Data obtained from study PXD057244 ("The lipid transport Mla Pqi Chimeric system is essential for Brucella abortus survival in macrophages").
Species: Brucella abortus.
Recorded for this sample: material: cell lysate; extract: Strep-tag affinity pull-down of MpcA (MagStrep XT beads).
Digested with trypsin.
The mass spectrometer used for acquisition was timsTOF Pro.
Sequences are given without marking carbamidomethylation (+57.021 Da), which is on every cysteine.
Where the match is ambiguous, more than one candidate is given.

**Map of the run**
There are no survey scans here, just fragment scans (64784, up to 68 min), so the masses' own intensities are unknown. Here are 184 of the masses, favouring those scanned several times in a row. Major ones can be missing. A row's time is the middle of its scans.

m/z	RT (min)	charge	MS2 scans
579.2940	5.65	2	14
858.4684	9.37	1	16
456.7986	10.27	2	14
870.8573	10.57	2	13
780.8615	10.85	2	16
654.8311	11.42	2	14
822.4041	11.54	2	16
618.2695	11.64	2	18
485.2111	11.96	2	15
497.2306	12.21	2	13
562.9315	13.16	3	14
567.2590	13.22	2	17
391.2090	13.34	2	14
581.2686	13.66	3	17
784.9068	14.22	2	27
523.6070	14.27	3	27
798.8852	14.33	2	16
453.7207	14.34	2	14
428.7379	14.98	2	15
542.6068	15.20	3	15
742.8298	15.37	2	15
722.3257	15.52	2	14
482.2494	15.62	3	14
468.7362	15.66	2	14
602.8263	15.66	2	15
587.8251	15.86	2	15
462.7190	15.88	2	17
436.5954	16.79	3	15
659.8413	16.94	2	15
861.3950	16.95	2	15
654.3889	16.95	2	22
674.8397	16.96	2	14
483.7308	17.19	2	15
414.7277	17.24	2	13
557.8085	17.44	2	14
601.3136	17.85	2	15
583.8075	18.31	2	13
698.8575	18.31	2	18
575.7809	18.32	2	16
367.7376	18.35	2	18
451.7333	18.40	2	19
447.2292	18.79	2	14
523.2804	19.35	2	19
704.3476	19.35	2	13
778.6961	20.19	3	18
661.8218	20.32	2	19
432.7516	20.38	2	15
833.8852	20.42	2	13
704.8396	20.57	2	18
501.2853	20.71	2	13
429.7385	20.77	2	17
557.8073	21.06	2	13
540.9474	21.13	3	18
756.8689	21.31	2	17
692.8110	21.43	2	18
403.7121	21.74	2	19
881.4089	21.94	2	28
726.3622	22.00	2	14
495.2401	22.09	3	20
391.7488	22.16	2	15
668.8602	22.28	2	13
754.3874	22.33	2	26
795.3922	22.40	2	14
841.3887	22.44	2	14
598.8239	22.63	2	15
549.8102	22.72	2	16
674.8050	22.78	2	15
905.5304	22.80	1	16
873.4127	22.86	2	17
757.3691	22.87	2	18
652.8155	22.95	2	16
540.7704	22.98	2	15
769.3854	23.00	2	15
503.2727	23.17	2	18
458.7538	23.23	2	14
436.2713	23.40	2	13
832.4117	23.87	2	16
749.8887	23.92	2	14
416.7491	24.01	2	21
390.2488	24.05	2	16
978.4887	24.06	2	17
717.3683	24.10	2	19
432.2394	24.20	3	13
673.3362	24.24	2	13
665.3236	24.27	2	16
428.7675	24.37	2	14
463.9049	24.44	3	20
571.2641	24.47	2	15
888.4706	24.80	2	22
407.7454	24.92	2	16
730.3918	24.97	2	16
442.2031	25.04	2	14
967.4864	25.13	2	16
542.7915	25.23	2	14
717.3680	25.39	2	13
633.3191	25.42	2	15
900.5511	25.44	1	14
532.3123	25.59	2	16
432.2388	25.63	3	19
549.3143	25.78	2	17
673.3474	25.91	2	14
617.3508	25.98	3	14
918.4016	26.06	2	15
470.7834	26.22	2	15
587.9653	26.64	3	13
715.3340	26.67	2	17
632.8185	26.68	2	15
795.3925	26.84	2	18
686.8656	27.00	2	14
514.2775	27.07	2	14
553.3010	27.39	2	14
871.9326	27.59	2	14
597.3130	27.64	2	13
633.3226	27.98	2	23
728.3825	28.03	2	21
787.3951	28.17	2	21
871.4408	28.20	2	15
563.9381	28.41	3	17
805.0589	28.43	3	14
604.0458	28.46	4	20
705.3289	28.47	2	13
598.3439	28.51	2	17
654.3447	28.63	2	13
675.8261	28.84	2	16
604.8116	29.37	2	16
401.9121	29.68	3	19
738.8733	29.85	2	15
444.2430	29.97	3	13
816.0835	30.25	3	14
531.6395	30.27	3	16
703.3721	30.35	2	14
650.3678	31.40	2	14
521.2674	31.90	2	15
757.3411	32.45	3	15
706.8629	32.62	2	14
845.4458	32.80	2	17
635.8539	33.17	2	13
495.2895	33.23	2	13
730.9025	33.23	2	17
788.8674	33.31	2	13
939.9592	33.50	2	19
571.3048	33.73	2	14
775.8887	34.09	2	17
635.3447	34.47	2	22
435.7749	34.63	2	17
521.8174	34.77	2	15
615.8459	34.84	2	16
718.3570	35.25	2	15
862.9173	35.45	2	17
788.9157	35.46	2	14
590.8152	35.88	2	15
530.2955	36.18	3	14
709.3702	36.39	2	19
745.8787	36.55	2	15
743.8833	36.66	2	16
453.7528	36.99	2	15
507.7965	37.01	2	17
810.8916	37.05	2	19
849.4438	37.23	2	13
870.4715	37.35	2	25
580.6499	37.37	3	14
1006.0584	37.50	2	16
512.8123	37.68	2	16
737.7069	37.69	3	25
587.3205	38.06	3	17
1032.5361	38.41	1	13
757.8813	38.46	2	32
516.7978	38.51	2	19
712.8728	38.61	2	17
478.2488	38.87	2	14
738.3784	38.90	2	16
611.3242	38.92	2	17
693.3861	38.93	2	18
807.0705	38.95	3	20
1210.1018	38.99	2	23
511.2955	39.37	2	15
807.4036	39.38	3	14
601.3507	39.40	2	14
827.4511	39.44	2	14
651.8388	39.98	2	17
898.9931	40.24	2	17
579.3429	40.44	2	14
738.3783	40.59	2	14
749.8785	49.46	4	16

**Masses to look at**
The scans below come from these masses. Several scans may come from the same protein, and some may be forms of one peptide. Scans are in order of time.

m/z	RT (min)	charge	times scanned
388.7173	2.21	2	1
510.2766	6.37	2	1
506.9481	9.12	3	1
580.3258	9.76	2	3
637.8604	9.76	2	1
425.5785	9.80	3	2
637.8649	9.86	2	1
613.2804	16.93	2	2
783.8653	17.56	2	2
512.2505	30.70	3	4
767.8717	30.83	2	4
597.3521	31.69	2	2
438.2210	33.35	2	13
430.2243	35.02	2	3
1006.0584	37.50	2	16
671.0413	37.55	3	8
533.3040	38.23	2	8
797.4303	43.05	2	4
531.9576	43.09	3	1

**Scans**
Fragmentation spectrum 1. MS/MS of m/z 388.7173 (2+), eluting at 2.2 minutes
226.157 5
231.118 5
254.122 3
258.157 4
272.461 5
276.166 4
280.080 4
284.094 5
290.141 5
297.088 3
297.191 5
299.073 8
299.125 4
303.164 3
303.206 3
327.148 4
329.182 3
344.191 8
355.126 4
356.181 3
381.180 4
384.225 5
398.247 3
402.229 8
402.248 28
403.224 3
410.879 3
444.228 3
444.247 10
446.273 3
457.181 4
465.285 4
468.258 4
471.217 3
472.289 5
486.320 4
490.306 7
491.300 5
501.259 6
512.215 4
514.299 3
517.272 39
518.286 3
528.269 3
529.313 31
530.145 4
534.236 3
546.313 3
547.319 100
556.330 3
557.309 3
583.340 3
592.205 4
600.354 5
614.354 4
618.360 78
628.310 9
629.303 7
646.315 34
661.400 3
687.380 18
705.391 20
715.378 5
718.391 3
Potential peptides:
#1 ASAGTITR	99%
Source protein: Large ribosomal subunit protein uL11 (rplK, Q57CP4)
Peak identities:
y5 547.319
y6 618.360
y5-H2O 529.313
y7 705.391
y7-H2O 687.380
y7-H2O 2+ 344.191
y4 490.306
b6 501.259
y4-H2O 472.289
y6-H2O 600.354
y2 276.166
y2-H2O 258.157

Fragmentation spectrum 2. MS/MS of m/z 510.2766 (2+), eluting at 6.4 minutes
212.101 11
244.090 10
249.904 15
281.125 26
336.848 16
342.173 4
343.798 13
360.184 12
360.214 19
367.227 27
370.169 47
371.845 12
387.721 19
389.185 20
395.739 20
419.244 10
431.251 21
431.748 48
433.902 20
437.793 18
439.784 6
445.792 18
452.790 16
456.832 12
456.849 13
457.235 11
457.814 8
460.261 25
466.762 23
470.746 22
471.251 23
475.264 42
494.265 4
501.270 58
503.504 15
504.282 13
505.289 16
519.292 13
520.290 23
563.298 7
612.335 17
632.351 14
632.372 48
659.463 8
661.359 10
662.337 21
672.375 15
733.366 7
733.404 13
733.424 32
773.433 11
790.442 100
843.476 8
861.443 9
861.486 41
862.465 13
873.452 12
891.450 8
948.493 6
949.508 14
Relative to scan 1, the neutral mass is about 243.12 Da heavier. The peaks in common include that scan's b6. Moved by the same mass: that scan's y2 to 519.292 (y4 here), y4 to 733.424 (y6 here), y5 to 790.442 (y7 here), y6 to 861.486 (y8 here), y7 to 948.493 (y9 here).
Potential peptides:
#1 ASAGTITRDK	99%
Source protein: Large ribosomal subunit protein uL11 (rplK, Q57CP4)
Peak identities:
y7 790.442
b6 501.270
y5 632.372
b5-H2O 370.169
y8 861.486
y6 733.424
y8 2+ 431.251
y4 519.292
b9 873.452
b3-H2O 212.101
y7-NH3 773.433
y8-H2O 843.476
y9 948.493

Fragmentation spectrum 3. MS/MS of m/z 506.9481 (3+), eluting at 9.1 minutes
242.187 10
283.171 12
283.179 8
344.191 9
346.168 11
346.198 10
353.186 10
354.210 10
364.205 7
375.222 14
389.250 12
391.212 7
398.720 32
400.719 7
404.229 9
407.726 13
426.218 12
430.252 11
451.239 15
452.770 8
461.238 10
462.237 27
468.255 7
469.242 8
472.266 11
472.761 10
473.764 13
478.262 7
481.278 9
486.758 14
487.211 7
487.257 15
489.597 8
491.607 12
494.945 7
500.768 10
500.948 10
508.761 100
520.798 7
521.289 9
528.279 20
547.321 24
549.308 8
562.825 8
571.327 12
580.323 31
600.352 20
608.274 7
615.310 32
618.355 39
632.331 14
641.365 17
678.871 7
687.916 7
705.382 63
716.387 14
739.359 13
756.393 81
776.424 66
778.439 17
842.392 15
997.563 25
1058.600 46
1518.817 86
Against scan 1, the neutral mass is about 742.40 Da heavier. The peaks in common include scan 1's y5, y6 and y7.
Potential peptides:
#1 SGSKTPGKASAGTITR	99%
Source protein: Large ribosomal subunit protein uL11 (rplK, Q57CP4)
Peak identities:
parent 1518.817
y8 776.424
y7 705.382
y11 1058.600
y6 618.355
b7 615.310
b9-H2O 2+ 398.720
y12 2+ 580.323
y5 547.321
y6-H2O 600.352
b10 2+ 451.239
b11 2+ iso1 487.257
b11 2+ 486.758
y15 2+ 716.387
b9 2+ 407.726
y12-H2O 2+ 571.327
y3 389.250
y10-H2O 2+ 472.266
int. PGKA 354.210
parent-H2O 3+ 500.948
b5 461.238
y10-NH3 2+ 472.761
y7-H2O 2+ 344.191
y11-NH3 2+ 521.289
y10 2+ 481.278
y9 2+ 452.770
y11-H2O 2+ 520.798
y14-H2O 2+ 678.871

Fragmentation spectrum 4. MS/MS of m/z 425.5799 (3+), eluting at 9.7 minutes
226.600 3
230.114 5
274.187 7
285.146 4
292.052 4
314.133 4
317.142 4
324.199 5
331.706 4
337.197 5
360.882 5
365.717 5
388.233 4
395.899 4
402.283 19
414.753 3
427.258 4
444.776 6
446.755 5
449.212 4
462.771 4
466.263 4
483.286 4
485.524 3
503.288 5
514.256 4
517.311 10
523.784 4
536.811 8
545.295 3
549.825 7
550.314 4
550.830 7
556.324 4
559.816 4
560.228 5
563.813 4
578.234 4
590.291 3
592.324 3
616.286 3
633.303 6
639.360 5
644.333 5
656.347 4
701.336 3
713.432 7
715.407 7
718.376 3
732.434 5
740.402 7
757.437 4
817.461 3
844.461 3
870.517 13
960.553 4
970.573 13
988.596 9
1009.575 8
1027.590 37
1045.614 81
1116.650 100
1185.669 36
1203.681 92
Compared with scan 2, the neutral mass is about 255.18 Da heavier. Shifted by that mass: that scan's y6 to 988.596 (y8 here), y7 to 1045.614 (y9 here), y8 to 1116.650 (y10 here), y9 to 1203.681 (y11 here).
Potential peptides:
#1 ASAGTITRDKVR	99%
Source protein: Large ribosomal subunit protein uL11 (rplK, Q57CP4)
Peak identities:
y10 1116.650
y11 1203.681
y9 1045.614
y11-H2O 1185.669
y3 402.283
y7-NH3 870.517
y8-H2O 970.573
y4 517.311
y8 988.596
b8-H2O 740.402
y2 274.187
y10-H2O 2+ 549.825
b3 230.114
y6-NH3 757.437
y10-NH3 2+ 550.314

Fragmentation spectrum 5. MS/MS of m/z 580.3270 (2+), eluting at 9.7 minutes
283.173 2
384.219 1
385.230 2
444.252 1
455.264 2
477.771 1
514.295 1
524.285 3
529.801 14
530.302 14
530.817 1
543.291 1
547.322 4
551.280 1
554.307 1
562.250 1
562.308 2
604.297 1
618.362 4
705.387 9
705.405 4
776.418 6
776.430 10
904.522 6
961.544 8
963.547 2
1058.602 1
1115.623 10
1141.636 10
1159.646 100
Relative to scan 3, this peptide measures about 359.18 Da lighter. The peaks in common include scan 3's y5, y6, y7, y8 and y11.
Potential peptides:
#1 TPGKASAGTITR	99%
Source protein: Large ribosomal subunit protein uL11 (rplK, Q57CP4)
Peak identities:
parent 1159.646
y11 2+ 529.801
y5-NH3 530.302
y8 776.430
y7 705.387
y10 961.544
y9 904.522
y6 618.362
y5 547.322
b6-H2O 524.285
b5 455.264
y11 1058.602
y9-NH3 2+ 444.252
b4 384.219

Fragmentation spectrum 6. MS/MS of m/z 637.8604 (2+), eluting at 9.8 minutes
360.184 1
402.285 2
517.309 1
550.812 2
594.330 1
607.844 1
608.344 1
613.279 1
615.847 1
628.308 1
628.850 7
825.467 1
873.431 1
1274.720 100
Potential peptides:
#1 ASAGTITRDKVR	90%
Source protein: Large ribosomal subunit protein uL11 (rplK, Q57CP4)
Peak identities:
parent 1274.720
parent-H2O 2+ 628.850
y3 402.285
b11 2+ 550.812
y4 517.309
b9 873.431

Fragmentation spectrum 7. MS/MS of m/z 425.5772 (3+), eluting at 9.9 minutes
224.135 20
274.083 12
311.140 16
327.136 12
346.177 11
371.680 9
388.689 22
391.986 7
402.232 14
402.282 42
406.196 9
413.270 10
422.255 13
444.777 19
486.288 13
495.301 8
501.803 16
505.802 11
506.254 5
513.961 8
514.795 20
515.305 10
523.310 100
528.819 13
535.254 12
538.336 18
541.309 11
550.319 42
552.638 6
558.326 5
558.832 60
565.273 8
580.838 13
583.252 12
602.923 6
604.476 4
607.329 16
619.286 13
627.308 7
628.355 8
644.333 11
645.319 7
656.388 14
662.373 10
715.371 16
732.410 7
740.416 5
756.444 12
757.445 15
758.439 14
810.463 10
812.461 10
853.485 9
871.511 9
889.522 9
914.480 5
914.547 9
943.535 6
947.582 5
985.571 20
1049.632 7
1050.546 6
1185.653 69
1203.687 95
Potential peptides:
#1 ASAGTITRDKVR	85%
#2 anything else	15%
Source protein: Large ribosomal subunit protein uL11 (rplK, Q57CP4)
Peak identities:
y9 2+ 523.310
y11 1203.687
y11-H2O 1185.653
y10 2+ 558.832
y10-NH3 2+ 550.319
y3 402.282
y9-NH3 2+ 514.795
y6-NH3 757.445
y5-NH3 656.388
y8-NH3 2+ 486.288
y6-H2O 756.444
b8-H2O 740.416

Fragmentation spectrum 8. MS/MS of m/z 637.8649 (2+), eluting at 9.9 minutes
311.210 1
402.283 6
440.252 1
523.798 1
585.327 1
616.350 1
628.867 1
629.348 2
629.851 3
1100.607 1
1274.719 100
Potential peptides:
#1 ASAGTITRDKVR	60%
#2 anything else	40%
Source protein: Large ribosomal subunit protein uL11 (rplK, Q57CP4), if the peptide is right
Peak identities:
parent 1274.719
y3 402.283
parent-NH3 2+ 629.348
parent-H2O 2+ 628.867
b11 1100.607

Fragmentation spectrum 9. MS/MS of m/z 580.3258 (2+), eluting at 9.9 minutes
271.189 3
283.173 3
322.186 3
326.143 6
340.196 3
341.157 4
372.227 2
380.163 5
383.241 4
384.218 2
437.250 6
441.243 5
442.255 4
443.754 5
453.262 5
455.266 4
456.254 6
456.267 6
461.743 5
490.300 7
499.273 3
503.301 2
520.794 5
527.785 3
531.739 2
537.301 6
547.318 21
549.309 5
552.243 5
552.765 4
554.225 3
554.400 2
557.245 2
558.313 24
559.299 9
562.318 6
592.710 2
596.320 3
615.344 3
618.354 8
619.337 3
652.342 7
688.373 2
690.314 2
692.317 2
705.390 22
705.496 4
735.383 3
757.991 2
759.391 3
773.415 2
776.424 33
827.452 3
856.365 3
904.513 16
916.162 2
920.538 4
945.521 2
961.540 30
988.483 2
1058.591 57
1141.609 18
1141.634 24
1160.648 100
The same precursor as scan 5 and at about the same time. Shared peaks include that scan's b5, y5, y6, y7, y8, y9, y10 and y11.
Potential peptides:
#1 TPGKASAGTITR	99%
Source protein: Large ribosomal subunit protein uL11 (rplK, Q57CP4)
Peak identities:
y11 1058.591
y8 776.424
y10 961.540
y7 705.390
y5 547.318
y9 904.513
y6 618.354
b8-H2O 652.342
y4 490.300
b5-H2O 437.250
int. PGKAS 441.243
y9-H2O 2+ 443.754
y11-H2O 2+ 520.794
b5 455.266
int. PGK 283.173
y8-NH3 759.391
y3-NH3 372.227
y7-NH3 688.373
b4 384.218

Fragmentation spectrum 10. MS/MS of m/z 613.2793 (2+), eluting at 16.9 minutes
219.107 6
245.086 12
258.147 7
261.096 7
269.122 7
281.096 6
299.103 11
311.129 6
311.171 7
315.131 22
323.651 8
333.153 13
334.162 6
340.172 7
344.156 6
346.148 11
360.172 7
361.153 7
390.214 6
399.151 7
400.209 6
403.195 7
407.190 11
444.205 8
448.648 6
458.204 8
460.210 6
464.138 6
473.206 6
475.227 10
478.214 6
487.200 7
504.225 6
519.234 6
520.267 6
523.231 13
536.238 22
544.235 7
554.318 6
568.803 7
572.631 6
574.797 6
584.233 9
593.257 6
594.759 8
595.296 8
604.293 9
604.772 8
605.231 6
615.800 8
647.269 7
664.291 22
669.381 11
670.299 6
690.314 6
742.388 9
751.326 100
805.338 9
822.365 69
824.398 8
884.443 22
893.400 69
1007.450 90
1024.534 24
Potential peptides:
#1 AFNAASQEMEK	99%
Source protein: Large ribosomal subunit protein uL11 (rplK, Q57CP4)
Peak identities:
y6 751.326
y9 1007.450
y7 822.365
y8 893.400
y4 536.238
y5 664.291
b3 333.153
y3 407.190
b5 475.227
y7-NH3 805.338
parent-NH3 2+ 604.772
y5-H2O 2+ 323.651
b5-NH3 458.204
y5-NH3 647.269
y2-H2O 258.147
y9 2+ 504.225
b7 690.314
int. NAAS 344.156

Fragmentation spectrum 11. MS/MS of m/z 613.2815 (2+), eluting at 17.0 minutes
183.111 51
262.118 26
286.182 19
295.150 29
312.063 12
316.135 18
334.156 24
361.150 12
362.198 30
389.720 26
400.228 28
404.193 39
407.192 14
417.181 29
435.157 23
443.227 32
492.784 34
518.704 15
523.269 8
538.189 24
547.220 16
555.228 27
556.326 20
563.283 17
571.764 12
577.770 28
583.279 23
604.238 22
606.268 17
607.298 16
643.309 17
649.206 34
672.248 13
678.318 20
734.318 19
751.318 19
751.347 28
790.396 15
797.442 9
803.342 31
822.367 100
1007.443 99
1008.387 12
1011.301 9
The same precursor as scan 10 and at about the same time. Recurring here: scan 10's y3, y6, y7 and y9.
Potential peptides:
#1 AFNAASQEMEK	99%
Source protein: Large ribosomal subunit protein uL11 (rplK, Q57CP4)
Peak identities:
y7 822.367
y9 1007.443
b4 404.193
y10 2+ 577.770
y6 751.318
b3-NH3 316.135
y3 407.192

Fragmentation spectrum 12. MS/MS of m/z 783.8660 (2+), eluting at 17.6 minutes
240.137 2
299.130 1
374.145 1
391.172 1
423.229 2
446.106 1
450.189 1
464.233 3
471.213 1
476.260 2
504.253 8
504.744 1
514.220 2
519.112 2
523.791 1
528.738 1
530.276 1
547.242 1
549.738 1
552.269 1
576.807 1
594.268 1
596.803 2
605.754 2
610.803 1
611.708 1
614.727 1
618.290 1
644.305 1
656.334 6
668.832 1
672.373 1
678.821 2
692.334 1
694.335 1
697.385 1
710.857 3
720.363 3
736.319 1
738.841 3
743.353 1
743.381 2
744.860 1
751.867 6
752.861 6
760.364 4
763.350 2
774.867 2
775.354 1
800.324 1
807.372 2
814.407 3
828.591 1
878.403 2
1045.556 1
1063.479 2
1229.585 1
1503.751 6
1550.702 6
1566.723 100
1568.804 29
Potential peptides:
#1 M(ox)KDLNAADVEAAM(ox)R	90%
Source protein: Large ribosomal subunit protein uL11 (rplK, Q57CP4)
Peak identities:
parent 1566.723
b4 504.253
parent-CH4SO 2+ 751.867
b7 760.364
y4 464.233
y8-CH4SO 814.407
y10 1063.479
parent-H2O 2+ 774.867
y8 878.403
y7 807.372
b3-NH3 374.145
b5 618.290
b7-NH3 743.353
b3 391.172
parent-NH3 2+ 775.354
y6 692.334

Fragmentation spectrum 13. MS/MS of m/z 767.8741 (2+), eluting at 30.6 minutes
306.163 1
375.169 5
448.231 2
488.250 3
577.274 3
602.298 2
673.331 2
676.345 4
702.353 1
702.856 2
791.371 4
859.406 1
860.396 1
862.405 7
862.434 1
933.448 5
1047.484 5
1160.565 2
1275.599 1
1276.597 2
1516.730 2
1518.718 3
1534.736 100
Potential peptides:
#1 MKDLNAADVEAAMR	99%
Source protein: Large ribosomal subunit protein uL11 (rplK, Q57CP4)
Peak identities:
parent 1534.736
y8 862.405
y10 1047.484
y9 933.448
b3 375.169
y6 676.345
y7 791.371
y5 577.274
b4 488.250
b6 673.331
y11 1160.565
b5 602.298
y4 448.231
b8 859.406
y12 1275.599
y13 2+ 702.353
y2 306.163

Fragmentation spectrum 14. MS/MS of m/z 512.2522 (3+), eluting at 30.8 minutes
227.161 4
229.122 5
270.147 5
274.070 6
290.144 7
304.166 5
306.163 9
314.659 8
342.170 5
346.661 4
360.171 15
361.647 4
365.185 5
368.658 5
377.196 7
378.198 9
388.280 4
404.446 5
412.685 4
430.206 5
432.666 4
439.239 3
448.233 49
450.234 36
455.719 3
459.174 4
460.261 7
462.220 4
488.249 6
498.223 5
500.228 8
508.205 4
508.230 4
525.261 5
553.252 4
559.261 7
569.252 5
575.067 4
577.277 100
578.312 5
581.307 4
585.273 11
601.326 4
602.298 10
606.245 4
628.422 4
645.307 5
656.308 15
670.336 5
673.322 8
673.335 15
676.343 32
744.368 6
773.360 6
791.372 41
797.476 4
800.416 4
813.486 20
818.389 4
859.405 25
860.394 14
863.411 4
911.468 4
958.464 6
Same neutral mass as scan 13, in a different charge state and at about the same time. Shared peaks include scan 13's b5, b6, b8, y2, y4, y5, y6 and y7.
Potential peptides:
#1 MKDLNAADVEAAMR	99%
Source protein: Large ribosomal subunit protein uL11 (rplK, Q57CP4)
Peak identities:
y5 577.277
y4 448.233
y7 791.372
y6 676.343
b8 859.405
b6-NH3 656.308
y3-NH3 360.171
b6 673.335
b5-NH3 585.273
b5 602.298
y2 306.163
y3 377.196
a4 460.261
y5-H2O 559.261
y7-H2O 773.360
b7 744.368
b9 958.464
b4 488.249
b8 2+ 430.206

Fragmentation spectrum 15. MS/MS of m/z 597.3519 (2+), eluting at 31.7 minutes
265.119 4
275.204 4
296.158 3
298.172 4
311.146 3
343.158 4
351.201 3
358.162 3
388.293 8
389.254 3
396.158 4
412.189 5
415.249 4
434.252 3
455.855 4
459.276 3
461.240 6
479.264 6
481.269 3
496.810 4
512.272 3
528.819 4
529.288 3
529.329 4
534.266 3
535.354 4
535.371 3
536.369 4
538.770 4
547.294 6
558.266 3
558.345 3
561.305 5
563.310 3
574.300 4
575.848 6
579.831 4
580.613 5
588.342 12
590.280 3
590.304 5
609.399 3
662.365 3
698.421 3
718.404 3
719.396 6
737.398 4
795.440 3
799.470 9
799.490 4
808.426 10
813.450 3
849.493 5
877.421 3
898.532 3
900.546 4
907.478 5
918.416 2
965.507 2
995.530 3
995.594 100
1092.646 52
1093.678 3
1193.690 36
Potential peptides:
#1 TPPVTYFLKK	99%
Source protein: Large ribosomal subunit protein uL11 (rplK, Q57CP4)
Peak identities:
y8 995.594
y9 1092.646
parent 1193.690
parent-H2O 2+ 588.342
y6 799.470
y3 388.293
int. PVTY 461.240
int. PVT 298.172
y4 535.354
int. TY 265.119
y2 275.204
y5 698.421
y7 898.532
b3 296.158
int. FLK 389.254

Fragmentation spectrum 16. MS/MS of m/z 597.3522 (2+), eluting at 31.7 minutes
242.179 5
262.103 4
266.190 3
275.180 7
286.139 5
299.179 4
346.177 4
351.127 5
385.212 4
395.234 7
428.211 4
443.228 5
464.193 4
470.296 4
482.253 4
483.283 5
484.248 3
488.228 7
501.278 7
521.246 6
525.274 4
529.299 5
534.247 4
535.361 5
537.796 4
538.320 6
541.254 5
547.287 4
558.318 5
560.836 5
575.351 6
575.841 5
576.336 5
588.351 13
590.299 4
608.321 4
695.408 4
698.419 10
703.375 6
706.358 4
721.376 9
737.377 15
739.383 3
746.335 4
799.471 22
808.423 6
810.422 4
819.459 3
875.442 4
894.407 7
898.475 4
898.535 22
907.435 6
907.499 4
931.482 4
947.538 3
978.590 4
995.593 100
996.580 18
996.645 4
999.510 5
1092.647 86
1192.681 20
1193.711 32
The same precursor as scan 15 and at about the same time. The peaks in common include scan 15's y4, y5, y6, y7, y8 and y9.
Potential peptides:
#1 TPPVTYFLKK	99%
Source protein: Large ribosomal subunit protein uL11 (rplK, Q57CP4)
Peak identities:
y8 995.593
y9 1092.647
y6 799.471
y7 898.535
parent-H2O 2+ 588.351
y5 698.419
b4 395.234
y4 535.361
int. TYFL 525.274

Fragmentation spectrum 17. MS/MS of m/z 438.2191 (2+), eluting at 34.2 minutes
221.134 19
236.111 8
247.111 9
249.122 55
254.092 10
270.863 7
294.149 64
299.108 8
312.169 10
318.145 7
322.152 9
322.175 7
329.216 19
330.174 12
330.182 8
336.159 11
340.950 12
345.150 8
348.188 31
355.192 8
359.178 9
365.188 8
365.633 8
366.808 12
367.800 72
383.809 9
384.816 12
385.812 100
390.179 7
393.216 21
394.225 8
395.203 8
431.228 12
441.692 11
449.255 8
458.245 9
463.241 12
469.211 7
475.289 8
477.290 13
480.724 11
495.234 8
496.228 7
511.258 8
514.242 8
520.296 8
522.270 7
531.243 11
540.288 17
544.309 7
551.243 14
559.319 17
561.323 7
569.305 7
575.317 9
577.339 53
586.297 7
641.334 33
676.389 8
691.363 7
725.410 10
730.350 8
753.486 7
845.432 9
Potential peptides:
#1 SFTFVM(ox)K	99%
Source protein: Large ribosomal subunit protein uL11 (rplK, Q57CP4)
Peak identities:
y2 294.149
y5-CH4SO 577.339
y5 641.334
y3 393.216
y4 540.288
b3 336.159
y5-H2O 2+ 312.169
b3-H2O 318.145

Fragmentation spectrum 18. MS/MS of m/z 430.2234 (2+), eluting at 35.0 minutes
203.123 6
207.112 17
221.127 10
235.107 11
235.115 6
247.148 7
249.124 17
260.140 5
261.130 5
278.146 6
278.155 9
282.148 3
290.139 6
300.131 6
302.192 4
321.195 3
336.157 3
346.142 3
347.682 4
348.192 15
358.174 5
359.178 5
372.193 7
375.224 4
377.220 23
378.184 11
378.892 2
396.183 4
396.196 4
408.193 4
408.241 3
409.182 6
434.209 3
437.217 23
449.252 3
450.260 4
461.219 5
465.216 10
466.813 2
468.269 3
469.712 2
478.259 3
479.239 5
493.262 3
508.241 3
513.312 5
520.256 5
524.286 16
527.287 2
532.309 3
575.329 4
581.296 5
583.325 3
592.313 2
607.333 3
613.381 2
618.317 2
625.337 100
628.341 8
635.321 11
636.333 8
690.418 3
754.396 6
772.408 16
Relative to scan 17, the neutral mass is about 15.99 Da lighter. The peaks in common include scan 17's b3. Moved by the same mass: scan 17's y2 to 278.155, y3 to 377.220, y4 to 524.286, y5 to 625.337.
Potential peptides:
#1 SFTFVMK	99%
Source protein: Large ribosomal subunit protein uL11 (rplK, Q57CP4)
Peak identities:
y5 625.337
y3 377.220
a2 207.112
int. FT 249.124
y4 524.286
y6 772.408
int. TFV 348.192
b2 235.107
int. FVM 378.184
b4-H2O 465.216
int. FT-CO 221.127
y2 278.155
y6-H2O 754.396
y2-NH3 261.130
y2-H2O 260.140
y5-H2O 607.333
b3 336.157

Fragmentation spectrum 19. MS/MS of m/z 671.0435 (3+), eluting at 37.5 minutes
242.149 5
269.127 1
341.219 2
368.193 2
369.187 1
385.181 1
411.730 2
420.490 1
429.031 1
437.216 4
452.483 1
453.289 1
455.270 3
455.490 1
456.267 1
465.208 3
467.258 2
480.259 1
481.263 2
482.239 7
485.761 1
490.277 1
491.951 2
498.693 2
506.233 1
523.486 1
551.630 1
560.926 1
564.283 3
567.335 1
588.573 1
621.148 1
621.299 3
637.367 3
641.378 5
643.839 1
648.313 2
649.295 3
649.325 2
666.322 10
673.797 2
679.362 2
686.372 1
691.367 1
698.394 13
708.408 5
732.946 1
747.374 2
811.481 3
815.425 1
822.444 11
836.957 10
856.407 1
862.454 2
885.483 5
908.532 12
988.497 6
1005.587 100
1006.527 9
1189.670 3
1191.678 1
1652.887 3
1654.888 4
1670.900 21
Potential peptides:
#1 LQVPAGAANPSPPIGPALGQR	99%
Source protein: Large ribosomal subunit protein uL11 (rplK, Q57CP4)
Peak identities:
y10 1005.587
y18 1670.900
y7 698.394
y9 908.532
b9 822.444
b11 1006.527
int. PAGAAN 482.239
y6 641.378
y19 2+ 885.483
b2 242.149
b8 708.408
b7 637.367
y8 811.481
y4-H2O 455.270
y18-H2O 1652.887
y12 1189.670
b3 341.219
y14-NH3 2+ 679.362
int. PALGQ 467.258
int. PAGAA 368.193
y13-NH3 2+ 643.839

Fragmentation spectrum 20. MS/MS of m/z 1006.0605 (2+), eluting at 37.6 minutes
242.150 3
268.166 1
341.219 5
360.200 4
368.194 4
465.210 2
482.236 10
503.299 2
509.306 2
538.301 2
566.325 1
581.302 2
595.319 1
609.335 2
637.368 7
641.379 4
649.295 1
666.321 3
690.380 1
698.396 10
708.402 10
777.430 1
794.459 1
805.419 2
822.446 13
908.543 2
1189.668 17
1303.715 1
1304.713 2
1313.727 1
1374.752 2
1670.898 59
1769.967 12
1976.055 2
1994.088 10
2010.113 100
Same neutral mass as scan 19, at another charge and at about the same time. Recurring here: that scan's b7, b8, b9, y6, y7, y9, y12 and y18.
Potential peptides:
#1 LQVPAGAANPSPPIGPALGQR	99%
Source protein: Large ribosomal subunit protein uL11 (rplK, Q57CP4)
Peak identities:
y18 1670.898
y12 1189.668
b9 822.446
y19 1769.967
y7 698.396
b8 708.402
int. PAGAAN 482.236
b7 637.368
b3 341.219
y3 360.200
int. PAGAA 368.194
y6 641.379
b2 242.150
y9 908.543
b9-NH3 805.419
y14 1374.752
b5 509.306
y13 iso1 1304.713
y10 2+ 503.299
y11-NH3 2+ 538.301
b14 1313.727
y8-NH3 794.459
b6 566.325
y13 1303.715
int. VPA 268.166

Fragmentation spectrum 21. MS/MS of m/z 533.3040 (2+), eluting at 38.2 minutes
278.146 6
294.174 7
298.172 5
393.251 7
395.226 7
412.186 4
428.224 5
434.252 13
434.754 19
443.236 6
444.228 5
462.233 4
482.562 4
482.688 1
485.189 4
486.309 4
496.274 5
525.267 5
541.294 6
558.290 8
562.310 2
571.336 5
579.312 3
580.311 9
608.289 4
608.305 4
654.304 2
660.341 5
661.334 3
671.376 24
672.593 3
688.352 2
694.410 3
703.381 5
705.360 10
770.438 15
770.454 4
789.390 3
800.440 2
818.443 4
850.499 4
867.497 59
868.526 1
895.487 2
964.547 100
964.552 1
Relative to scan 15, this peptide measures about 128.10 Da lighter. Shifted by that mass: that scan's y6 to 671.376 (y5 here), y7 to 770.438 (y6 here), y8 to 867.497 (y7 here), y9 to 964.552 (y8 here).
Potential peptides:
#1 TPPVTYFLK	99%
Source protein: Large ribosomal subunit protein uL11 (rplK, Q57CP4)
Peak identities:
y7 867.497
y5 671.376
y6 770.438
y7 2+ 434.252
int. PPVTYF 705.360
int. PPVTY 558.290
b4 395.226
b3-H2O 278.146
b5 496.274
int. TYFL 525.267
int. PVTYF 608.305
int. TYF 412.186
y8 964.552

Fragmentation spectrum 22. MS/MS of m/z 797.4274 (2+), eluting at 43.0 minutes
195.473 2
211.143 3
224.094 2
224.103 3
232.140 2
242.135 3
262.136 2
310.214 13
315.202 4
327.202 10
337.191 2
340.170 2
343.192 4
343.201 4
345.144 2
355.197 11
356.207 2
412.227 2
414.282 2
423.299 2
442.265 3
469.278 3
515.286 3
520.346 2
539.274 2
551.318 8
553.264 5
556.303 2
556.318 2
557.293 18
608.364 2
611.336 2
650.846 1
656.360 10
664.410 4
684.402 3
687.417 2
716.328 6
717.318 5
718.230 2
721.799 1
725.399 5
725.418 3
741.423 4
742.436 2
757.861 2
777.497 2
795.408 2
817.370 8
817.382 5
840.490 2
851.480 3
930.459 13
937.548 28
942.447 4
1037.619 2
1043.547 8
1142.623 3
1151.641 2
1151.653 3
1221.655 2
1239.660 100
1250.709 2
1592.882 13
Potential peptides:
#1 GSPIPVLITYYQDK	99%
Source protein: Large ribosomal subunit protein uL11 (rplK, Q57CP4)
Peak identities:
y10 1239.660
int. IPV 310.214
y7 930.459
b4 355.197
a4 327.202
b6 551.318
y6 817.370
y8 1043.547
y5 716.328
y4 553.264
y12 2+ 725.399
b7 664.410
y9 1142.623
b3-H2O 224.103
int. PI 211.143
y10-H2O 2+ 611.336
b8 777.497
y10-H2O 1221.655
y2 262.136
int. IPVL 423.299
b4-H2O 337.191
Likely also present: TGAIVDVPVGPELLGR, 2+, precursor 796.95. Ions: y2 232.140, b4 343.201, b5 442.265, b6 557.293, b7 656.360, y6 684.402, y7 741.423, y9 937.548, y11 1151.641, y12 1250.709

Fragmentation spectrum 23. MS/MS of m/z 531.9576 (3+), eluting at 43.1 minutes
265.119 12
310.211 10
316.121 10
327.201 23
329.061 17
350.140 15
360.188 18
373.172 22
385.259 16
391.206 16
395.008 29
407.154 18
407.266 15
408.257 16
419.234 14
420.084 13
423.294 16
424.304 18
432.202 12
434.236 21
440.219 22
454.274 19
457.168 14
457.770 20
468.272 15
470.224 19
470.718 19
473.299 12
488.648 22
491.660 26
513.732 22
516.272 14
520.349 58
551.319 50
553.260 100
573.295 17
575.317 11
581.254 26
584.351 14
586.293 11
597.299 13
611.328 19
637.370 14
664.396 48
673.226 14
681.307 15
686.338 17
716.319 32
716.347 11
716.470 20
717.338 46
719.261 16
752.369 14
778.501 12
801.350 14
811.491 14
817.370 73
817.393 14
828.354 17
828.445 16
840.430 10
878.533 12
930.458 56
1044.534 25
Same neutral mass as scan 22, at another charge and at about the same time. Recurring here: that scan's b6, b7, y4, y5, y6 and y7.
Potential peptides:
#1 GSPIPVLITYYQDK	90%
Source protein: Large ribosomal subunit protein uL11 (rplK, Q57CP4)
Peak identities:
y4 553.260
y6 817.370
int. PIPVL 520.349
y7 930.458
b6 551.319
b7 664.396
y5 716.319
y3-NH3 373.172
b5-H2O 434.236
y10-H2O 2+ 611.328
int. YQD 407.154
int. IPVL 423.294
int. PIPV 407.266
b9 878.533
int. IPV 310.211

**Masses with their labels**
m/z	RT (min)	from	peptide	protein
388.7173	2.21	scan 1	ASAGTITR	rplK
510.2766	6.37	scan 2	ASAGTITRDK	rplK
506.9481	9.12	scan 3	SGSKTPGKASAGTITR	rplK
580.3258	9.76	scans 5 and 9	TPGKASAGTITR	rplK
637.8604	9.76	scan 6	ASAGTITRDKVR	rplK
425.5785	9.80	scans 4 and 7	ASAGTITRDKVR	rplK
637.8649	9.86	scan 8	ASAGTITRDKVR (uncertain)	rplK, if the peptide is right
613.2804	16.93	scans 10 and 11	AFNAASQEMEK	rplK
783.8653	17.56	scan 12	M(ox)KDLNAADVEAAM(ox)R	rplK
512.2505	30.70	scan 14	MKDLNAADVEAAMR	rplK
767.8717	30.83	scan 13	MKDLNAADVEAAMR	rplK
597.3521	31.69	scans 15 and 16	TPPVTYFLKK	rplK
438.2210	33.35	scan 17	SFTFVM(ox)K	rplK
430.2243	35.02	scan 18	SFTFVMK	rplK
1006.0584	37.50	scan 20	LQVPAGAANPSPPIGPALGQR	rplK
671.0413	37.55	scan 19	LQVPAGAANPSPPIGPALGQR	rplK
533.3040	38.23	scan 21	TPPVTYFLK	rplK
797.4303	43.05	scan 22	GSPIPVLITYYQDK	rplK
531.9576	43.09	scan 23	GSPIPVLITYYQDK	rplK

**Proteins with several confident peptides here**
- Scans 1, 2, 3, 4, 5, 6, 7, 9, 10, 11, 12, 13, 14, 15, 16, 17, 18, 19, 20, 21, 22 and 23: 12 peptides of Large ribosomal subunit protein uL11 (rplK, Q57CP4). These scans cover residues 11-31, 41-82, 88-107 and 114-127 of its 142 residues. Scan 8 may belong here too.